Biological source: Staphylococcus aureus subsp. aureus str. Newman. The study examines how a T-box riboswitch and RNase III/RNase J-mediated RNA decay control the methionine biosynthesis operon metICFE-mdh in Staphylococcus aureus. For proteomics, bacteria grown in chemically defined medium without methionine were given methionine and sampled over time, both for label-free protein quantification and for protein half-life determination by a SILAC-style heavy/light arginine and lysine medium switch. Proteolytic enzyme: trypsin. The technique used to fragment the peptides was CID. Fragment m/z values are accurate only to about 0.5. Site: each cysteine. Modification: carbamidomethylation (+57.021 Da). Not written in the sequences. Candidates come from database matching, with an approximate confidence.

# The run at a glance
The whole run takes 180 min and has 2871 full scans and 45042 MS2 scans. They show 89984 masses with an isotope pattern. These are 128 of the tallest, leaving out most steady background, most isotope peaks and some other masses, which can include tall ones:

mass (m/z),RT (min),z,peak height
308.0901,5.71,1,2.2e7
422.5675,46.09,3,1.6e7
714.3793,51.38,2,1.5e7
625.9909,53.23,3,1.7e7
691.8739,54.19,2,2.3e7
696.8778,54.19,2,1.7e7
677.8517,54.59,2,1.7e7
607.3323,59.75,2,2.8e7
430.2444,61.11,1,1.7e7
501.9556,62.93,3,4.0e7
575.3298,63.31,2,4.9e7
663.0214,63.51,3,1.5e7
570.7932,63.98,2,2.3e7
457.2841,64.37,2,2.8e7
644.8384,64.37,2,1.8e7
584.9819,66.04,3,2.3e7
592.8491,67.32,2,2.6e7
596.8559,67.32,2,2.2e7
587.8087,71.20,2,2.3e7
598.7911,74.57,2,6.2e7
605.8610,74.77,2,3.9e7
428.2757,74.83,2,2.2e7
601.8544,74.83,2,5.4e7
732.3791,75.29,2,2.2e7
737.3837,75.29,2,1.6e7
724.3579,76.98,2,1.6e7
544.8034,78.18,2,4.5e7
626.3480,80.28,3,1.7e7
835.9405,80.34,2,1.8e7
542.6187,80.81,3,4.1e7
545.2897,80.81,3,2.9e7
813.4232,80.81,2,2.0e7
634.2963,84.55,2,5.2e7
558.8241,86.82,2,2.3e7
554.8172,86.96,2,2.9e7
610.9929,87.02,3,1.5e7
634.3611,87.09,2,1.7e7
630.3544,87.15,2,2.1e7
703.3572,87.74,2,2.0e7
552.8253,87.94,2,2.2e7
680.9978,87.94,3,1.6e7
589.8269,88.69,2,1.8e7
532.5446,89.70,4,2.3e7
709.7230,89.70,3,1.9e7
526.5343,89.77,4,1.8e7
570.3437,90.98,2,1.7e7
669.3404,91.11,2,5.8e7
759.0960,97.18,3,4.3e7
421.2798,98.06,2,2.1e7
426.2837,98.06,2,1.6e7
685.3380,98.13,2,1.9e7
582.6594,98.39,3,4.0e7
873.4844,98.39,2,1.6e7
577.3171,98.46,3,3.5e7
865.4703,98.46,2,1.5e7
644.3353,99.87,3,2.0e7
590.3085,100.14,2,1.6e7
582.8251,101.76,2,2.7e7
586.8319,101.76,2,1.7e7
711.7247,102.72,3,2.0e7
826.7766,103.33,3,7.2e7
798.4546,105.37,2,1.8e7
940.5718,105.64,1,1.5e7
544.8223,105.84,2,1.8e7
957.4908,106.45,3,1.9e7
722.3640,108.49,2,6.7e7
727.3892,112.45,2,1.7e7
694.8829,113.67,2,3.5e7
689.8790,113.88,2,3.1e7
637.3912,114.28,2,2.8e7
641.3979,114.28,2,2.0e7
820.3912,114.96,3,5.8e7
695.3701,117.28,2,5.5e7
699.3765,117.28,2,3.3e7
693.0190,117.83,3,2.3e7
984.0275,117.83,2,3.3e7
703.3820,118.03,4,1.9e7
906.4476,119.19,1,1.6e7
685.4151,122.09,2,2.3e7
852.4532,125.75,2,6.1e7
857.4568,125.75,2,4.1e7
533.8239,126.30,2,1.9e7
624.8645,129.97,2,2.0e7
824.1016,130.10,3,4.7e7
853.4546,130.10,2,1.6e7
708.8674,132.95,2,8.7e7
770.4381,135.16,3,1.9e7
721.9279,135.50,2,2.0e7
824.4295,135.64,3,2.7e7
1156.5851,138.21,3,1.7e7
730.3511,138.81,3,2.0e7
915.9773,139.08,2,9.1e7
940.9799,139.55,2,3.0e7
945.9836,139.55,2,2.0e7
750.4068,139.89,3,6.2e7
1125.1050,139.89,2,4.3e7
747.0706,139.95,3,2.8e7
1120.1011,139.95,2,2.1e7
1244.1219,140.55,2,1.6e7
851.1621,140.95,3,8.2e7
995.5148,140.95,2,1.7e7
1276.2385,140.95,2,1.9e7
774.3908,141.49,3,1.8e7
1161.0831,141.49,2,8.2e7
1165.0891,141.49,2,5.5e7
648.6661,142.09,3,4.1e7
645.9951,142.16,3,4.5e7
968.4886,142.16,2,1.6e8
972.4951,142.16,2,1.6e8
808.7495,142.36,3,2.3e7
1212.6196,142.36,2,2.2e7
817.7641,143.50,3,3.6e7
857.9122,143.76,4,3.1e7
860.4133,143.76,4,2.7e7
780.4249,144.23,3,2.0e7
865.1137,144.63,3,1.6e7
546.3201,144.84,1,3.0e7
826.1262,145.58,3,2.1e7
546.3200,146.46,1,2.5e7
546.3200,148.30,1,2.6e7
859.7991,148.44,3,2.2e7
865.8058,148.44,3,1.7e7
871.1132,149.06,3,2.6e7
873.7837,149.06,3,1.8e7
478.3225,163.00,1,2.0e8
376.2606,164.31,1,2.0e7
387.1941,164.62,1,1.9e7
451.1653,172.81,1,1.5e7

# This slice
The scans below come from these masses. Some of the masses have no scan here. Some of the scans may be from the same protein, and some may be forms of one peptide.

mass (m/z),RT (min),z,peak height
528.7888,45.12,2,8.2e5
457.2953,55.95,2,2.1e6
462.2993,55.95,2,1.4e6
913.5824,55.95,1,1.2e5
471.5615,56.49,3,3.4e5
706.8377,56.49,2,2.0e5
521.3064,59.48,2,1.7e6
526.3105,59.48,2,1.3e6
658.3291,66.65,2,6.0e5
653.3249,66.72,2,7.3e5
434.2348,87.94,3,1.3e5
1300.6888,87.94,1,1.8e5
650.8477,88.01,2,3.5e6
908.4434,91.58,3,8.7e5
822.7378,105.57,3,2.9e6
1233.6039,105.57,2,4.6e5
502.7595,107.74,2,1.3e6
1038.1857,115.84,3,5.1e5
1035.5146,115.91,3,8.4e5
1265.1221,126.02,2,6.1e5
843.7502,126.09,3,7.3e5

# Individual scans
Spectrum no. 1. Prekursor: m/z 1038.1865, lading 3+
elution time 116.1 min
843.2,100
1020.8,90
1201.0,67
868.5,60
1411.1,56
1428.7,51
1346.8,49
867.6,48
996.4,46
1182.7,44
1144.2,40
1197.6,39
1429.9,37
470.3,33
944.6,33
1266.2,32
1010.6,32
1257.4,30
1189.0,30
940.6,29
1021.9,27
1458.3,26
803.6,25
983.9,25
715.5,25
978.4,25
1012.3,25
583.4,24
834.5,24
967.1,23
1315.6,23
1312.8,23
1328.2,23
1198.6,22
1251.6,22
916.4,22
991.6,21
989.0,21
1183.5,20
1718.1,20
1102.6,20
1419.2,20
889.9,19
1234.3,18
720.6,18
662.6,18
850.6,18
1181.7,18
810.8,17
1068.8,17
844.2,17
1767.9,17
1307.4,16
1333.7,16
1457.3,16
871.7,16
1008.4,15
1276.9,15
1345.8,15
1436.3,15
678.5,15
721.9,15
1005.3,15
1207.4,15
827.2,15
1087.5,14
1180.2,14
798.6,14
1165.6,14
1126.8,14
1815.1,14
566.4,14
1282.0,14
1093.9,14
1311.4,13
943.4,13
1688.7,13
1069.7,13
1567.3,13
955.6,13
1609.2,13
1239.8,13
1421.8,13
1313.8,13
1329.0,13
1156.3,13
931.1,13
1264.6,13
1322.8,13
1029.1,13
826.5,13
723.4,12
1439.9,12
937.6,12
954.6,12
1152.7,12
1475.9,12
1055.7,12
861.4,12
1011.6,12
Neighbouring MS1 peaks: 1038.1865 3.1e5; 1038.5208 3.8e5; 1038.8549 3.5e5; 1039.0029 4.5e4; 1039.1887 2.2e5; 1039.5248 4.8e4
Sequence: VVITAQTINEETEPELYDAEGNLINNSK(+8) (prob. 0.99)
Source protein: ATP-dependent Clp protease ATP-binding subunit ClpX (clpX, A6QHK8)
Fragment annotation: y4 (470.3); y5-NH3 (566.4); y5 (583.4); b8 (826.5); y15 2+ (843.2); y8 (867.6); b9 (940.6); y20 2+ (1144.2); y11 (1182.7); y11 isotope (1183.5); y21 2+ (1201.0); y12 (1345.8); b13 (1428.7); b26 2+ (1436.3); b16 (1767.9)

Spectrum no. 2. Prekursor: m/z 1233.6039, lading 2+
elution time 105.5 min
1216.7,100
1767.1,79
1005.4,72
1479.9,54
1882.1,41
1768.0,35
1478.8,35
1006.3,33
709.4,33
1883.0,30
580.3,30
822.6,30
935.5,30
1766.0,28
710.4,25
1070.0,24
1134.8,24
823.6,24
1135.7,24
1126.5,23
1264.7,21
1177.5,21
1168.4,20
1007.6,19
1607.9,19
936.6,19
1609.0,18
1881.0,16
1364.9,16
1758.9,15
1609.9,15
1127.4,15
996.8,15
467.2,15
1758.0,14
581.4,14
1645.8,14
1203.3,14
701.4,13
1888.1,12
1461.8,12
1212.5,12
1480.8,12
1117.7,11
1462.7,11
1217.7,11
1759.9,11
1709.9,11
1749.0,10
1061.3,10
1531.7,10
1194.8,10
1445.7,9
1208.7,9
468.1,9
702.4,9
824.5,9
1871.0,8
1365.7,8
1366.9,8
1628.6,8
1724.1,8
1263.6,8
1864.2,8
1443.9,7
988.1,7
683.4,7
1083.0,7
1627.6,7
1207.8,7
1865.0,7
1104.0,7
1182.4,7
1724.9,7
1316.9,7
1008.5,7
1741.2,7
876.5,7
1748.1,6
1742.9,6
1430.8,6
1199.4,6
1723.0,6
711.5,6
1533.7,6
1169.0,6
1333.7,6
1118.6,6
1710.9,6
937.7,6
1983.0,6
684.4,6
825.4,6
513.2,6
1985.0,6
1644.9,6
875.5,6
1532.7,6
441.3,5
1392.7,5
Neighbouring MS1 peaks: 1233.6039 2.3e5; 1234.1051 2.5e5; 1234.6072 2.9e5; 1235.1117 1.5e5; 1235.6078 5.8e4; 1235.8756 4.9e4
Sequence: NTLEKDGTENTEQALLEIYER (prob. 0.99)
Source protein: DNA-directed RNA polymerase subunit beta (rpoB, A6QEJ4)
Fragment annotation: b4-NH3 (441.3); y3 (467.2); y4 (580.3); y4 isotope (581.4); b6-H2O (683.4); b6 (701.4); y5 (709.4); y6 (822.6); y7 (935.5); y7 isotope (936.6); y17 2+ (1005.4); y9 (1134.8); y10 (1263.6); y11 (1364.9); y11 isotope (1365.7); b13-NH3 (1443.9); y12-NH3 (1461.8); y12-NH3 isotope (1462.7); y12 (1478.8); b14 (1531.7); b14 isotope (1532.7); y13 (1607.9); y13 isotope (1609.0); b15 (1644.9); y15-H2O (1748.1); b16 (1758.0); b16 isotope (1758.9); y15 (1766.0); y16 (1881.0); b18-NH3 (1983.0)

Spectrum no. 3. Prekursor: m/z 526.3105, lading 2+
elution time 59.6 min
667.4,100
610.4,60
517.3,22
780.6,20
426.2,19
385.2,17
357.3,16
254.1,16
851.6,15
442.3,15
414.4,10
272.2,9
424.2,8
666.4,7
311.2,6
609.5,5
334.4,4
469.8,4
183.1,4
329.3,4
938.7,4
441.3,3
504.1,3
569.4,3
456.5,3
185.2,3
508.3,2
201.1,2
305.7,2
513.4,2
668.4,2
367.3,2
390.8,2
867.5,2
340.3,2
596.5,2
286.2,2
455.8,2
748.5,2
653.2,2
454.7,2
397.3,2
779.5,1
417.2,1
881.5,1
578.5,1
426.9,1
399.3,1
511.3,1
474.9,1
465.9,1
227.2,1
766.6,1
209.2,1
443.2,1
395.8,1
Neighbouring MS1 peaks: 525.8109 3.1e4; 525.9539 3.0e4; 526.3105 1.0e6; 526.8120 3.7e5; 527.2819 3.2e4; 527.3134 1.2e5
Sequence: LSALGPGGLTR(+10) (prob. 0.99)
Source protein: DNA-directed RNA polymerase subunit beta (rpoB, A6QEJ4)
Fragment annotation: b2-H2O (183.1); y1 (185.2); b2 (201.1); b3-H2O (254.1); b3 (272.2); y6 2+ (305.7); y7 2+ (334.4); a4 (357.3); b4 (385.2); a5 (414.4); b5-H2O (424.2); y9 2+ (426.2); b5 (442.3); b5 isotope (443.2); y4 (456.5); y10 2+ (469.8); y5 (513.4); precursor-H2O 2+ (517.3); y6 (610.4); y7 (667.4); y7 isotope (668.4); y8 (780.6); y9 (851.6); y10 (938.7)

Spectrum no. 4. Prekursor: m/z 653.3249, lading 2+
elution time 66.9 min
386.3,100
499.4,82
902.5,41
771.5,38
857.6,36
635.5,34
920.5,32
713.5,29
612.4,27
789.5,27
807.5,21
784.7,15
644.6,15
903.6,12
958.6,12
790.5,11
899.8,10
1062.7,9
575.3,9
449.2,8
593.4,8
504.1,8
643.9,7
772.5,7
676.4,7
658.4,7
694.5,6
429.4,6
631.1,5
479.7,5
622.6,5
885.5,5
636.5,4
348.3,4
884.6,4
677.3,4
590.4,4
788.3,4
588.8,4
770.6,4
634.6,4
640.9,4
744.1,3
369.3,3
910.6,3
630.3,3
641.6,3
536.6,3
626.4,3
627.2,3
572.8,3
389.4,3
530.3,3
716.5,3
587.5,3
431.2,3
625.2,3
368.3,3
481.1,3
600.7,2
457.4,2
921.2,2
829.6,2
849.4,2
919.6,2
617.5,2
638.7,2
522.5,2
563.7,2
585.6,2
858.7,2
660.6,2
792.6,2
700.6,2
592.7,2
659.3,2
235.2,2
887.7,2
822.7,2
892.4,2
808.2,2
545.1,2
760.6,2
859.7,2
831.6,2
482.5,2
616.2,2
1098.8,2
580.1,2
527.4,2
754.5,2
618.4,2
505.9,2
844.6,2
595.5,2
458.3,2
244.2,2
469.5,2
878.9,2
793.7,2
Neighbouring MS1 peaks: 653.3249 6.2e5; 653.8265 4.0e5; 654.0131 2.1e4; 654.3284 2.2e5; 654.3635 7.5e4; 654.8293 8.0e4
Sequence: ENYDATIIPNR (prob. 0.99)
Source protein: DNA-directed RNA polymerase subunit beta (rpoB, A6QEJ4)
Fragment annotation: y3-H2O (368.3); y3-NH3 (369.3); y3 (386.3); y4 (499.4); b5-H2O (575.3); b5 (593.4); y5 (612.4); precursor-H2O 2+ (644.6); b6-H2O (676.4); b6 (694.5); y6 (713.5); y7 (784.7); b7-H2O (789.5); b7 (807.5); y8 (899.8); b8-H2O (902.5); b8-H2O isotope (903.6); b8 (920.5); y9 (1062.7)

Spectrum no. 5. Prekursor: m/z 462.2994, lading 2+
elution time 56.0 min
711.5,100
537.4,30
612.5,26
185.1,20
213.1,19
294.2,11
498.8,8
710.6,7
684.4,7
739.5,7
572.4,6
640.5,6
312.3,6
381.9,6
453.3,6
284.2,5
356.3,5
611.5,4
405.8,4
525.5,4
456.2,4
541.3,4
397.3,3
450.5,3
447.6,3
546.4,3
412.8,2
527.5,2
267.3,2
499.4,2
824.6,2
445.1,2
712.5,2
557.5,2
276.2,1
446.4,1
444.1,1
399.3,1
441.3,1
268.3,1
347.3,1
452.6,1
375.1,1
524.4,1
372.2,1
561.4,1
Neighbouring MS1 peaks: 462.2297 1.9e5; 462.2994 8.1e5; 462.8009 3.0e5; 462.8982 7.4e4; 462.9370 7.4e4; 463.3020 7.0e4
Sequence: VIVSQLVR(+10) (prob. 0.99)
Source protein: DNA-directed RNA polymerase subunit beta (rpoB, A6QEJ4)
Fragment annotation: y1 (185.1); b2 (213.1); b3-H2O (294.2); b3 (312.3); y6 2+ (356.3); y3 (397.3); b4 (399.3); y7 2+ (412.8); precursor-H2O 2+ (453.3); y4 (525.5); y5 (612.5); b6 (640.5); y6 (711.5); y6 isotope (712.5); b7 (739.5)

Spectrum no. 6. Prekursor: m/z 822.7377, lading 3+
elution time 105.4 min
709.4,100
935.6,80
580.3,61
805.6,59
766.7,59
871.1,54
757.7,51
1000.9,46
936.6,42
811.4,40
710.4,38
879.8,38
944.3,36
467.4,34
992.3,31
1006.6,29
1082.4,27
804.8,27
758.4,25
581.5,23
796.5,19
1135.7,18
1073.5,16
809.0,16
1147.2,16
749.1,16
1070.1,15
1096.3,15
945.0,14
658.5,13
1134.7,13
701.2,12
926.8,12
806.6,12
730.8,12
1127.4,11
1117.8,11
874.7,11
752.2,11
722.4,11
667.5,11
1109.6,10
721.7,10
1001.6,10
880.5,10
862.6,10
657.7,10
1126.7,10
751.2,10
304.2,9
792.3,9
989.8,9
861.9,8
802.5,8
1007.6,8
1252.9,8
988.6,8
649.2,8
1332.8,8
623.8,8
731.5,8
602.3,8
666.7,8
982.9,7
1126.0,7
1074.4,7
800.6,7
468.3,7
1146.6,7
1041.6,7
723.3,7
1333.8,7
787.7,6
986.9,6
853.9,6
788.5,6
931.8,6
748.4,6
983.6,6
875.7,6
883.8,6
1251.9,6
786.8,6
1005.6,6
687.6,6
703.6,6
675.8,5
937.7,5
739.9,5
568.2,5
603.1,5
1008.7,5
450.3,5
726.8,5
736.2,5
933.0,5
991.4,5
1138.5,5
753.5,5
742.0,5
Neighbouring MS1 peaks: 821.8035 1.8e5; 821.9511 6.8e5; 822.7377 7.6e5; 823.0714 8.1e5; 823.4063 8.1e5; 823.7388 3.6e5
Same neutral mass as scan 2, at another charge and at about the same time. The peaks in common include scan 2's y3, y4, y5, y7 and y9.
Sequence: NTLEKDGTENTEQALLEIYER (prob. 0.99)
Source protein: DNA-directed RNA polymerase subunit beta (rpoB, A6QEJ4)
Fragment annotation: y2 (304.2); y3-NH3 (450.3); y3 (467.4); y4 (580.3); y4 isotope (581.5); b11 2+ (602.3); y5 (709.4); y5 isotope (710.4); y12 2+ (739.9); y19 3+ (751.2); b14 2+ (766.7); y13 2+ (804.8); b16 2+ (879.8); y7 (935.6); y7 isotope (936.6); b17 2+ (944.3); b9 or y8-H2O (988.6); b18 2+ (1000.9); y8 (1006.6); y8 isotope (1007.6); b19 2+ (1082.4); y9 (1134.7); b20 2+ (1146.6)

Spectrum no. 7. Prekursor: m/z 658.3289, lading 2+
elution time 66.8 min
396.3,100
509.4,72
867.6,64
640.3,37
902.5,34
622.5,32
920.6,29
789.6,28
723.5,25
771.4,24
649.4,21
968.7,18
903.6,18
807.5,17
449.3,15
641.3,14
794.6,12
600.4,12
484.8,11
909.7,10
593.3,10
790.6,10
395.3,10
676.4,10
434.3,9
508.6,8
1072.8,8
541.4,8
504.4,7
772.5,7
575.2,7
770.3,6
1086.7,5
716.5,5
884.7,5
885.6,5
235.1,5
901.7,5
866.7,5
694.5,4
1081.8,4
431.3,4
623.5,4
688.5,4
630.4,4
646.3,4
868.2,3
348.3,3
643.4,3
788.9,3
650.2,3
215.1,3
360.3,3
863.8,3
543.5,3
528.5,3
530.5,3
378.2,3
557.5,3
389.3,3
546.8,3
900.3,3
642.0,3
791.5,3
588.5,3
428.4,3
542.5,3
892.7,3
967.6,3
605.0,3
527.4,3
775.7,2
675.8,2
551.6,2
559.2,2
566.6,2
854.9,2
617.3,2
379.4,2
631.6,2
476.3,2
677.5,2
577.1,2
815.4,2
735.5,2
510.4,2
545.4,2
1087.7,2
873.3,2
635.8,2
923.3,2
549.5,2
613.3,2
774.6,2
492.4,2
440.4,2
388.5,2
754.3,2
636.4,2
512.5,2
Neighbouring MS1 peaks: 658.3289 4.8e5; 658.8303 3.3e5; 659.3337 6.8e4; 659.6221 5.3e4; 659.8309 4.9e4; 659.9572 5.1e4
Relative to scan 4, this peptide measures about 10.01 Da heavier. Shared peaks include scan 4's b5, b6, b7 and b8. Moved by the same mass: scan 4's y3 to 396.3, y4 to 509.4, y5 to 622.5, y6 to 723.5, y7 to 794.6.
Sequence: ENYDATIIPNR(+10) (prob. 0.99)
Source protein: DNA-directed RNA polymerase subunit beta (rpoB, A6QEJ4)
Fragment annotation: b3-H2O (389.3); y3 (396.3); y4-NH3 (492.4); b4-H2O (504.4); y4 (509.4); y4 isotope (510.4); b5-H2O (575.2); b5 (593.3); y5 (622.5); y5 isotope (623.5); precursor-H2O 2+ (649.4); b6-H2O (676.4); b6-H2O isotope (677.5); b6 (694.5); y6 (723.5); y7 (794.6); b7 (807.5); b8-H2O (902.5); b8-H2O isotope (903.6); y8 (909.7); b8 (920.6)

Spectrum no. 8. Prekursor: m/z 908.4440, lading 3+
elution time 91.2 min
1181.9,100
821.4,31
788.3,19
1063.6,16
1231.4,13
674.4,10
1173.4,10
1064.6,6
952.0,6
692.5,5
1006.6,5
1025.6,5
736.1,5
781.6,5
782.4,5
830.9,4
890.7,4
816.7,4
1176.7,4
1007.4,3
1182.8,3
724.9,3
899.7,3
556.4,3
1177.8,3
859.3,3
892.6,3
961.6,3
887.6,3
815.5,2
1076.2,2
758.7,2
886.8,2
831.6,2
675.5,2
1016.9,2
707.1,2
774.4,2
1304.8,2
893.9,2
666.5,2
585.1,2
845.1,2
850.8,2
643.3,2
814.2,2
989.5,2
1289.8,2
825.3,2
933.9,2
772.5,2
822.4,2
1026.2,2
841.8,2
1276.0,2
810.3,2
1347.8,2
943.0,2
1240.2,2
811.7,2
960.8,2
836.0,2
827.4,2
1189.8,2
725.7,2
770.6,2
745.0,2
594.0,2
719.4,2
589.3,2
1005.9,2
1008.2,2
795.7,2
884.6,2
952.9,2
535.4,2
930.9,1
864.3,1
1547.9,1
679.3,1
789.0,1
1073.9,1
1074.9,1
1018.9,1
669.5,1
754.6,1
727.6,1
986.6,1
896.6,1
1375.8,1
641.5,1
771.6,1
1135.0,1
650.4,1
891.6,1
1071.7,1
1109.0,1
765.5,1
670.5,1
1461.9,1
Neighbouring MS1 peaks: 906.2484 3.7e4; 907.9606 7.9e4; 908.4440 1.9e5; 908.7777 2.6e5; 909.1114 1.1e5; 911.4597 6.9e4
Sequence: VYVPNDDEGRTTTVIGNAFPDSEVK (prob. 0.99)
Source protein: DNA-directed RNA polymerase subunit beta (rpoB, A6QEJ4)
Fragment annotation: b5-NH3 (556.4); y6 (674.4); y6 isotope (675.5); b13 2+ (724.9); b14 2+ (774.4); y22 3+ (788.3); y7 or y23 3+ (821.4); y17-H2O 2+ (887.6); y8 (892.6); y9 (1006.6); y9 isotope (1007.4); b19 2+ (1025.6); y10 (1063.6); y10 isotope (1064.6); y20 2+ (1076.2); y22-NH3 2+ (1173.4); y11 (1176.7); y11 isotope (1177.8); y22 2+ (1181.9); y23 2+ (1231.4)

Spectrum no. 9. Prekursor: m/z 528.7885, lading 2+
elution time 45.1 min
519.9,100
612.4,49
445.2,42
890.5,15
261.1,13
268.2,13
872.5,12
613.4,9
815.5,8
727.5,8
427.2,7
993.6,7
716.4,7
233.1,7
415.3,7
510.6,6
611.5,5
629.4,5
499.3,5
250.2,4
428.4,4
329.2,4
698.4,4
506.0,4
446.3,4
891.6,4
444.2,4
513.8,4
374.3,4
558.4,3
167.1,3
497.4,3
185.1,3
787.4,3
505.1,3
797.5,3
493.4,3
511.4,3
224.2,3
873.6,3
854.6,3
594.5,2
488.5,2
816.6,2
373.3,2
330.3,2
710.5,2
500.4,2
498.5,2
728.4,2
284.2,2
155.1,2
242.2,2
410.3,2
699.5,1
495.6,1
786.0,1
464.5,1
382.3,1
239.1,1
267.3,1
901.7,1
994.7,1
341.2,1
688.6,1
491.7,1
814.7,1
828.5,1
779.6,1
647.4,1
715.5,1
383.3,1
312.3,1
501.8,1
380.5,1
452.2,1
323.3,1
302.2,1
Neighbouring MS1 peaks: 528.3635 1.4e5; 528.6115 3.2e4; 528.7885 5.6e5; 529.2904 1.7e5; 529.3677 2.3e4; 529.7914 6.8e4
Sequence: R(+10)YDLASVGR(+10) (prob. 0.99)
Source protein: DNA-directed RNA polymerase subunit beta (rpoB, A6QEJ4)
Fragment annotation: y1 (185.1); y2-H2O (224.2); y5 2+ (250.2); b2 (330.3); b3-H2O (427.2); b3 (445.2); b3 isotope (446.3); y5 (499.3); y5 isotope (500.4); precursor-H2O 2+ (519.9); b4 (558.4); y6-H2O (594.5); b5-H2O (611.5); y6 (612.4); y6 isotope (613.4); b5 (629.4); b6-H2O (698.4); b6 (716.4); y7 (727.5); y7 isotope (728.4); b7-H2O (797.5); b7 (815.5); b7 isotope (816.6); b8-H2O (854.6); b8 (872.5); y8 (890.5); y8 isotope (891.6)

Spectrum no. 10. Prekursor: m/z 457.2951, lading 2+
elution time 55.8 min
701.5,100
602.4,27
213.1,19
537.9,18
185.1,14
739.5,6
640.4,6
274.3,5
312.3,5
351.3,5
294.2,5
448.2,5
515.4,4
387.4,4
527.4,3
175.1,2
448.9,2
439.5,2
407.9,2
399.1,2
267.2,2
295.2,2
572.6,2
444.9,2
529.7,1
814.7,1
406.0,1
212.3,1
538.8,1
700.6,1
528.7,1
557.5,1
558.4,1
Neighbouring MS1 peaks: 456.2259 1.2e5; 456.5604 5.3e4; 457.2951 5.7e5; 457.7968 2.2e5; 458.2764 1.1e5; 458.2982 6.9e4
Relative to scan 5, the neutral mass is about 10.01 Da lighter. Shared peaks include that scan's b2, b3, b6 and b7. Shifted by that mass: that scan's y1 to 175.1, y3 to 387.4, y4 to 515.4, y5 to 602.4, y6 to 701.5.
Sequence: VIVSQLVR (prob. 0.99)
Source protein: DNA-directed RNA polymerase subunit beta (rpoB, A6QEJ4)
Fragment annotation: y1 (175.1); a2 (185.1); b2 (213.1); y2 (274.3); b3-H2O (294.2); b3 (312.3); y6 2+ (351.3); y3 (387.4); y4 (515.4); b5 (527.4); y5 (602.4); b6 (640.4); y6 (701.5); b7 (739.5)

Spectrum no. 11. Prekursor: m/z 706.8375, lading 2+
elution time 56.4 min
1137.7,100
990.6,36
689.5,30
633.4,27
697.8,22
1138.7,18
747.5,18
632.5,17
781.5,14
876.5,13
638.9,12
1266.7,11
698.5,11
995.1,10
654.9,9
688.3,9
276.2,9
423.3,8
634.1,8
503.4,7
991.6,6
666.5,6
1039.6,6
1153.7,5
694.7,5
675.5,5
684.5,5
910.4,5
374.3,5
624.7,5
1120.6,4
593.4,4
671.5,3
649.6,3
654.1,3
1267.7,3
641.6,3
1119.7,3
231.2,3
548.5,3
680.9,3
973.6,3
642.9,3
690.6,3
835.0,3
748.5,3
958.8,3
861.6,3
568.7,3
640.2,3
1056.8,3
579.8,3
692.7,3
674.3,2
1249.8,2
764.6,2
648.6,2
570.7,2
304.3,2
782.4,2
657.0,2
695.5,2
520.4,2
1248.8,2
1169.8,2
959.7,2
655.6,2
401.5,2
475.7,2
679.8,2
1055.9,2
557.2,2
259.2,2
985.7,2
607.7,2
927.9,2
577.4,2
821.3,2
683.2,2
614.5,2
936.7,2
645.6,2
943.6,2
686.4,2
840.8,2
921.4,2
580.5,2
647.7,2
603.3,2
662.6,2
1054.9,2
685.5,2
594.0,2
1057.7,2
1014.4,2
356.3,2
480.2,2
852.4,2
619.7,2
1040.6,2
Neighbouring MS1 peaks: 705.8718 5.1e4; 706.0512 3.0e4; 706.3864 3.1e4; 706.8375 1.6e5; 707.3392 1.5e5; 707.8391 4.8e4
Sequence: FKFNEDEENLK (prob. 0.99)
Source protein: ATP-dependent Clp protease ATP-binding subunit ClpX (clpX, A6QHK8)
Fragment annotation: b2-NH3 (259.2); b2 (276.2); y3-H2O (356.3); b3 (423.3); y4 (503.4); b4-NH3 (520.4); y5-H2O (614.5); y5 (632.5); y10 2+ (633.4); b5 (666.5); precursor-H2O 2+ (697.8); y6 (747.5); y6 isotope (748.5); b6-NH3 (764.6); b6 (781.5); b6 isotope (782.4); y7 (876.5); y8-NH3 (973.6); y8 (990.6); y8 isotope (991.6); b8 (1039.6); b8 isotope (1040.6); y9-H2O (1119.7); y9-NH3 (1120.6); y9 (1137.7); y9 isotope (1138.7); b9 (1153.7); b10 (1266.7); b10 isotope (1267.7)

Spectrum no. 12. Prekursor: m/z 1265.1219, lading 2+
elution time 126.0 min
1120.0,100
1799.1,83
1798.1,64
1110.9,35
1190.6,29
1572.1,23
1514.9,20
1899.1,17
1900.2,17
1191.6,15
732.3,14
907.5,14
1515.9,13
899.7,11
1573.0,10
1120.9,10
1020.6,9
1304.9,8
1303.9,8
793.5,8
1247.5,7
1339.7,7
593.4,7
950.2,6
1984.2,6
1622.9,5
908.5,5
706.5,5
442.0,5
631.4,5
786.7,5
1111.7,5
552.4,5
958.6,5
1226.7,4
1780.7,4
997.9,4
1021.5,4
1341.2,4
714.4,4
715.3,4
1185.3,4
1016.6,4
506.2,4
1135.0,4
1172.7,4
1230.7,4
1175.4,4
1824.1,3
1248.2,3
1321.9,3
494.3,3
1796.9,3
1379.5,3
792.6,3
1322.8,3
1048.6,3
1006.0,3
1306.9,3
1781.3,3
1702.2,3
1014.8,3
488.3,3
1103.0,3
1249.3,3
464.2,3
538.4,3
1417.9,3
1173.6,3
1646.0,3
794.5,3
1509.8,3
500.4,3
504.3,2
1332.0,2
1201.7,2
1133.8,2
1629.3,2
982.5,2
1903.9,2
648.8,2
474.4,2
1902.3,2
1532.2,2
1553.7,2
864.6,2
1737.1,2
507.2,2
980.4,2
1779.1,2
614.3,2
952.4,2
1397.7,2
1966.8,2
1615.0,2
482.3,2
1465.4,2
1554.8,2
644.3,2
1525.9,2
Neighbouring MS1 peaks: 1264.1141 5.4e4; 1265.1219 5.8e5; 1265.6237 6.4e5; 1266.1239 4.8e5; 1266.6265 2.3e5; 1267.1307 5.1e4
Sequence: MCPIETPEGPNIGLINSLSPYAR (prob. 0.98)
Source protein: a variant or close relative of DNA-directed RNA polymerase subunit beta (rpoB, A6QEJ4)
Fragment annotation: a4 (474.4); y4-H2O (488.3); y4 (506.2); y5 (593.4); b5 (631.4); y6 (706.5); b6-H2O (714.4); b6 (732.3); y15 2+ (786.7); y7 (793.5); y7 isotope (794.5); y17 2+ (899.7); y8 (907.5); y8 isotope (908.5); y18 2+ (950.2); b8 (958.6); y9 (1020.6); y9 isotope (1021.5); y21-H2O 2+ (1110.9); y21 2+ (1120.0); y10 (1133.8); y11-H2O (1172.7); y11-H2O isotope (1173.6); y11 (1190.6); y11 isotope (1191.6); b11 (1226.7); y12 (1303.9); y12 isotope (1304.9); b12 (1339.7); y13 (1417.9); b14 (1509.8); y14 (1514.9); y14 isotope (1515.9); y15 (1572.1); y15 isotope (1573.0); b15 (1622.9); y17 (1798.1); y17 isotope (1799.1); b17 (1824.1); y18 (1899.1); y18 isotope (1900.2)

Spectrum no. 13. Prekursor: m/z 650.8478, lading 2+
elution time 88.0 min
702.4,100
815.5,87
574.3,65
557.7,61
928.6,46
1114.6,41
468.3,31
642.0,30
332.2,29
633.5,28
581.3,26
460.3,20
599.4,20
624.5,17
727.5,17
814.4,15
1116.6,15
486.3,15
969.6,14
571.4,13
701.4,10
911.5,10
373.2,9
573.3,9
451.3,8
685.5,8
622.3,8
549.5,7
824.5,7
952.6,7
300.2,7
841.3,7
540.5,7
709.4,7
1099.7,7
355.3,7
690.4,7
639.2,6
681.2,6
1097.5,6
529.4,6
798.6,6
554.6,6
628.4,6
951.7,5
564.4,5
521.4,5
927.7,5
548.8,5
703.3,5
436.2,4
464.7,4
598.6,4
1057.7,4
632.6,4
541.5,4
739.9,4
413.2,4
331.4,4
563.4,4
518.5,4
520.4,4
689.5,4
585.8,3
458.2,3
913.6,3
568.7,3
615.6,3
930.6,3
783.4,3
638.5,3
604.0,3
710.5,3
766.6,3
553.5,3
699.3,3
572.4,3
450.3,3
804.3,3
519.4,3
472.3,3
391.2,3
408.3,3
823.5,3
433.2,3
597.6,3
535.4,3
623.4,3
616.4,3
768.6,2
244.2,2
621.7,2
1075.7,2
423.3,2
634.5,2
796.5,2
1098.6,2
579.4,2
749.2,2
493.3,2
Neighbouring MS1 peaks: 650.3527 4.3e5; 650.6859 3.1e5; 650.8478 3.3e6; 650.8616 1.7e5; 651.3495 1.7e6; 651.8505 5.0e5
Sequence: SVGELLQNQFR(+10) (prob. 0.99)
Source protein: DNA-directed RNA polymerase subunit beta (rpoB, A6QEJ4)
Fragment annotation: b3 (244.2); y2 (332.2); b4-H2O (355.3); b4 (373.2); y3 (460.3); b5-H2O (468.3); b5 (486.3); y9 2+ (557.7); a6 (571.4); y4 (574.3); b6-H2O (581.3); b6 (599.4); precursor-H2O 2+ (642.0); y5 (702.4); y5 isotope (703.3); b7 (727.5); y6 (815.5); b8-H2O (823.5); b8-NH3 (824.5); y7-NH3 (911.5); y7 (928.6); b9 (969.6); y8 (1057.7); y9 (1114.6); b10 (1116.6)

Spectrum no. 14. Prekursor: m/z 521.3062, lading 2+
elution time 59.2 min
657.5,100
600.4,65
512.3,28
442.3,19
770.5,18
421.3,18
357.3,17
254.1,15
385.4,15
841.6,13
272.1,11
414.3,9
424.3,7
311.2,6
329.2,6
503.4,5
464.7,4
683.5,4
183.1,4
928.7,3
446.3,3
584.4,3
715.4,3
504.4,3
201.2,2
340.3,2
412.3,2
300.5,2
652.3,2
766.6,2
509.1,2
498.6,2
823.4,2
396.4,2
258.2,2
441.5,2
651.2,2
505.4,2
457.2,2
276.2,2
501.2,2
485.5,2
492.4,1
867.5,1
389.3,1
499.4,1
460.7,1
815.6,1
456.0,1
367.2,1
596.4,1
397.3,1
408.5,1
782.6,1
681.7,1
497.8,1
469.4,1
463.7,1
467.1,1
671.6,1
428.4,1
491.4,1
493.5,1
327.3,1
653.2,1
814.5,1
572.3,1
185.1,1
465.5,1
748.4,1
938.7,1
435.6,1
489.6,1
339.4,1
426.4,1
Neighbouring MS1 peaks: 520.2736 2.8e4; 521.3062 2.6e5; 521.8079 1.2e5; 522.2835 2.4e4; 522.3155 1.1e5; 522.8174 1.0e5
Against scan 3, the neutral mass is about 10.01 Da lighter. Shared peaks include that scan's b2, b3, b4 and b5. Moved by the same mass, divided by the ion's charge: that scan's y4 to 446.3, y5 to 503.4, y6 to 600.4, y7 to 657.5, y7 2+ to 329.2.
Sequence: LSALGPGGLTR (prob. 0.99)
Source protein: DNA-directed RNA polymerase subunit beta (rpoB, A6QEJ4)
Fragment annotation: b2-H2O (183.1); b2 (201.2); b3-H2O (254.1); b3 (272.1); y7 2+ (329.2); a4 (357.3); b4 (385.4); y9-H2O 2+ (412.3); a5 (414.3); y9 2+ (421.3); b5-H2O (424.3); b5 (442.3); y4 (446.3); y5 (503.4); precursor-H2O 2+ (512.3); y6 (600.4); y7 (657.5); b9 (766.6); y8 (770.5); y9 (841.6); y10 (928.7)

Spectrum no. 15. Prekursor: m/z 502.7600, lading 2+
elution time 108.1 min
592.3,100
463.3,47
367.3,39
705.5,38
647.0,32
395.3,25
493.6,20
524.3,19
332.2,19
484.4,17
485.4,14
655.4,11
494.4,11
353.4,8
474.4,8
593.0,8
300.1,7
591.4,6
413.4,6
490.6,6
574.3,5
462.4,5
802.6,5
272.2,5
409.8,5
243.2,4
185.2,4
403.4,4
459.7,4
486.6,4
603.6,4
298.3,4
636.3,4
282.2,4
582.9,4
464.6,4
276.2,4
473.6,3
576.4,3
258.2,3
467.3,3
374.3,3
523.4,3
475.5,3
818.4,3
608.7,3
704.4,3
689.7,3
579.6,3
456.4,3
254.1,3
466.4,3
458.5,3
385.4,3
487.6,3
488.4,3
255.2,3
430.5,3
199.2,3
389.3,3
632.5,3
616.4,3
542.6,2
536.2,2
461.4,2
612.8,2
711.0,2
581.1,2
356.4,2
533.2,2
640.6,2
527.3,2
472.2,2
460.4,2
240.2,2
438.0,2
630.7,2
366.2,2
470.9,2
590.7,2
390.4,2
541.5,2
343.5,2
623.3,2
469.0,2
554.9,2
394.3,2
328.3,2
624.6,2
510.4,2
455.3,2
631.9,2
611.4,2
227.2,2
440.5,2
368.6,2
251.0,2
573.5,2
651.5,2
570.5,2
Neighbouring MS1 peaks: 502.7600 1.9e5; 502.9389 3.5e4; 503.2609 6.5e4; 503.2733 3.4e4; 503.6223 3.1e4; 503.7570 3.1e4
Sequence: EGLIEMFR(+10) (prob. 0.99)
Source protein: DNA-directed RNA polymerase subunit beta (rpoB, A6QEJ4)
Fragment annotation: y1 (185.2); a3 (272.2); b3-H2O (282.2); y2 (332.2); b4-H2O (395.3); b4 (413.4); y3 (463.3); precursor-H2O 2+ (493.6); b5-H2O (524.3); y4-H2O (574.3); y4 (592.3); b6-H2O (655.4); y5 (705.5)

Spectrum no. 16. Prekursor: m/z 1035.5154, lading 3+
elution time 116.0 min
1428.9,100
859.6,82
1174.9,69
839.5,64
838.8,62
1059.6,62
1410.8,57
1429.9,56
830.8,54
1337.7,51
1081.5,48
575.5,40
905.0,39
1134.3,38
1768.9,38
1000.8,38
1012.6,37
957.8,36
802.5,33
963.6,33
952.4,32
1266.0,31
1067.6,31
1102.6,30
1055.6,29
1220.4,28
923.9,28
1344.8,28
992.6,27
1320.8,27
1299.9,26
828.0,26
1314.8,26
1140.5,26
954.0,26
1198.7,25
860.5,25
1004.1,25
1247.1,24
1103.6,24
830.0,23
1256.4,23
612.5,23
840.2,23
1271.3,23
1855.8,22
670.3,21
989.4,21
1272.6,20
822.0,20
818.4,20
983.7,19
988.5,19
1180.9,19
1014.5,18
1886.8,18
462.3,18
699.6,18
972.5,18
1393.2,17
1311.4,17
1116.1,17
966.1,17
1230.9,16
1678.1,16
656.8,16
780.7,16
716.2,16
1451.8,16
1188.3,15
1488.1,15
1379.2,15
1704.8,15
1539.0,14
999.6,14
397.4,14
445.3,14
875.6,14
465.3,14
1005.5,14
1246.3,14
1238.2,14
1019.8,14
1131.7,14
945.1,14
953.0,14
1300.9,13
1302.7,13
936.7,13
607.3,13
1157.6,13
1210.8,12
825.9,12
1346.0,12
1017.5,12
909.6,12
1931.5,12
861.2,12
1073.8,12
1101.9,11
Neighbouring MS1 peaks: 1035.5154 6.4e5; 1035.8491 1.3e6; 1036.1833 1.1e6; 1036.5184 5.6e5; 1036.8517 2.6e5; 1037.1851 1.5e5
Relative to scan 1, this peptide measures about 8.01 Da lighter. Shared peaks include scan 1's b13. Moved by the same mass, divided by the ion's charge: scan 1's y4 to 462.3, y5 to 575.5, y8 to 859.6, y12 to 1337.7, y15 2+ to 838.8.
Sequence: VVITAQTINEETEPELYDAEGNLINNSK (prob. 0.90)
Source protein: ATP-dependent Clp protease ATP-binding subunit ClpX (clpX, A6QHK8)
Fragment annotation: y4 (462.3); y5 (575.5); b6 (612.5); y7 (802.5); b15 2+ (828.0); y15 2+ (838.8); y8 (859.6); y8 isotope (860.5); b16-H2O 2+ (875.6); y17 2+ (954.0); b17 2+ (966.1); y9 (988.5); y10 (1059.6); y11-NH3 (1157.6); b11 (1198.7); y22 2+ (1247.1); b23 2+ (1266.0); b12 (1299.9); b12 isotope (1300.9); y23 2+ (1311.4); y12 (1337.7); b25 2+ (1379.2); b13-H2O (1410.8); b13 (1428.9); b13 isotope (1429.9)

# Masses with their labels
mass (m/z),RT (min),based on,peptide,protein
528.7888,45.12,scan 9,R(+10)YDLASVGR(+10),rpoB
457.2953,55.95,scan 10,VIVSQLVR,rpoB
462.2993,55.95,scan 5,VIVSQLVR(+10),rpoB
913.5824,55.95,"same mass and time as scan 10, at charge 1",VIVSQLVR,rpoB
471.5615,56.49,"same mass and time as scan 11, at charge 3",FKFNEDEENLK,clpX
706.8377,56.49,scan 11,FKFNEDEENLK,clpX
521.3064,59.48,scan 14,LSALGPGGLTR,rpoB
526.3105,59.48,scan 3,LSALGPGGLTR(+10),rpoB
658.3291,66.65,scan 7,ENYDATIIPNR(+10),rpoB
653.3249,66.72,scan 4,ENYDATIIPNR,rpoB
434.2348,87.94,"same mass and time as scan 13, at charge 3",SVGELLQNQFR(+10),rpoB
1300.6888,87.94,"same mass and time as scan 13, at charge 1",SVGELLQNQFR(+10),rpoB
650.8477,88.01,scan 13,SVGELLQNQFR(+10),rpoB
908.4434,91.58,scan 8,VYVPNDDEGRTTTVIGNAFPDSEVK,rpoB
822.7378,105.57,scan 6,NTLEKDGTENTEQALLEIYER,rpoB
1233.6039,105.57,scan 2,NTLEKDGTENTEQALLEIYER,rpoB
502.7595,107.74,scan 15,EGLIEMFR(+10),rpoB
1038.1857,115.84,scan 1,VVITAQTINEETEPELYDAEGNLINNSK(+8),clpX
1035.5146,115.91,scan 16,VVITAQTINEETEPELYDAEGNLINNSK,clpX
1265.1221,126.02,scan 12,MCPIETPEGPNIGLINSLSPYAR,a variant or close relative of rpoB
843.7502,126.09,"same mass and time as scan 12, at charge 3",MCPIETPEGPNIGLINSLSPYAR,a variant or close relative of rpoB

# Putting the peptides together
- Scans 1, 11 and 16: 2 peptides of ATP-dependent Clp protease ATP-binding subunit ClpX (clpX, A6QHK8). These scans cover residues 2-12 and 390-417 of its 420 residues.
- Scans 2, 3, 4, 5, 6, 7, 8, 9, 10, 12, 13, 14 and 15: 9 peptides of DNA-directed RNA polymerase subunit beta (rpoB, A6QEJ4) or of its close relatives.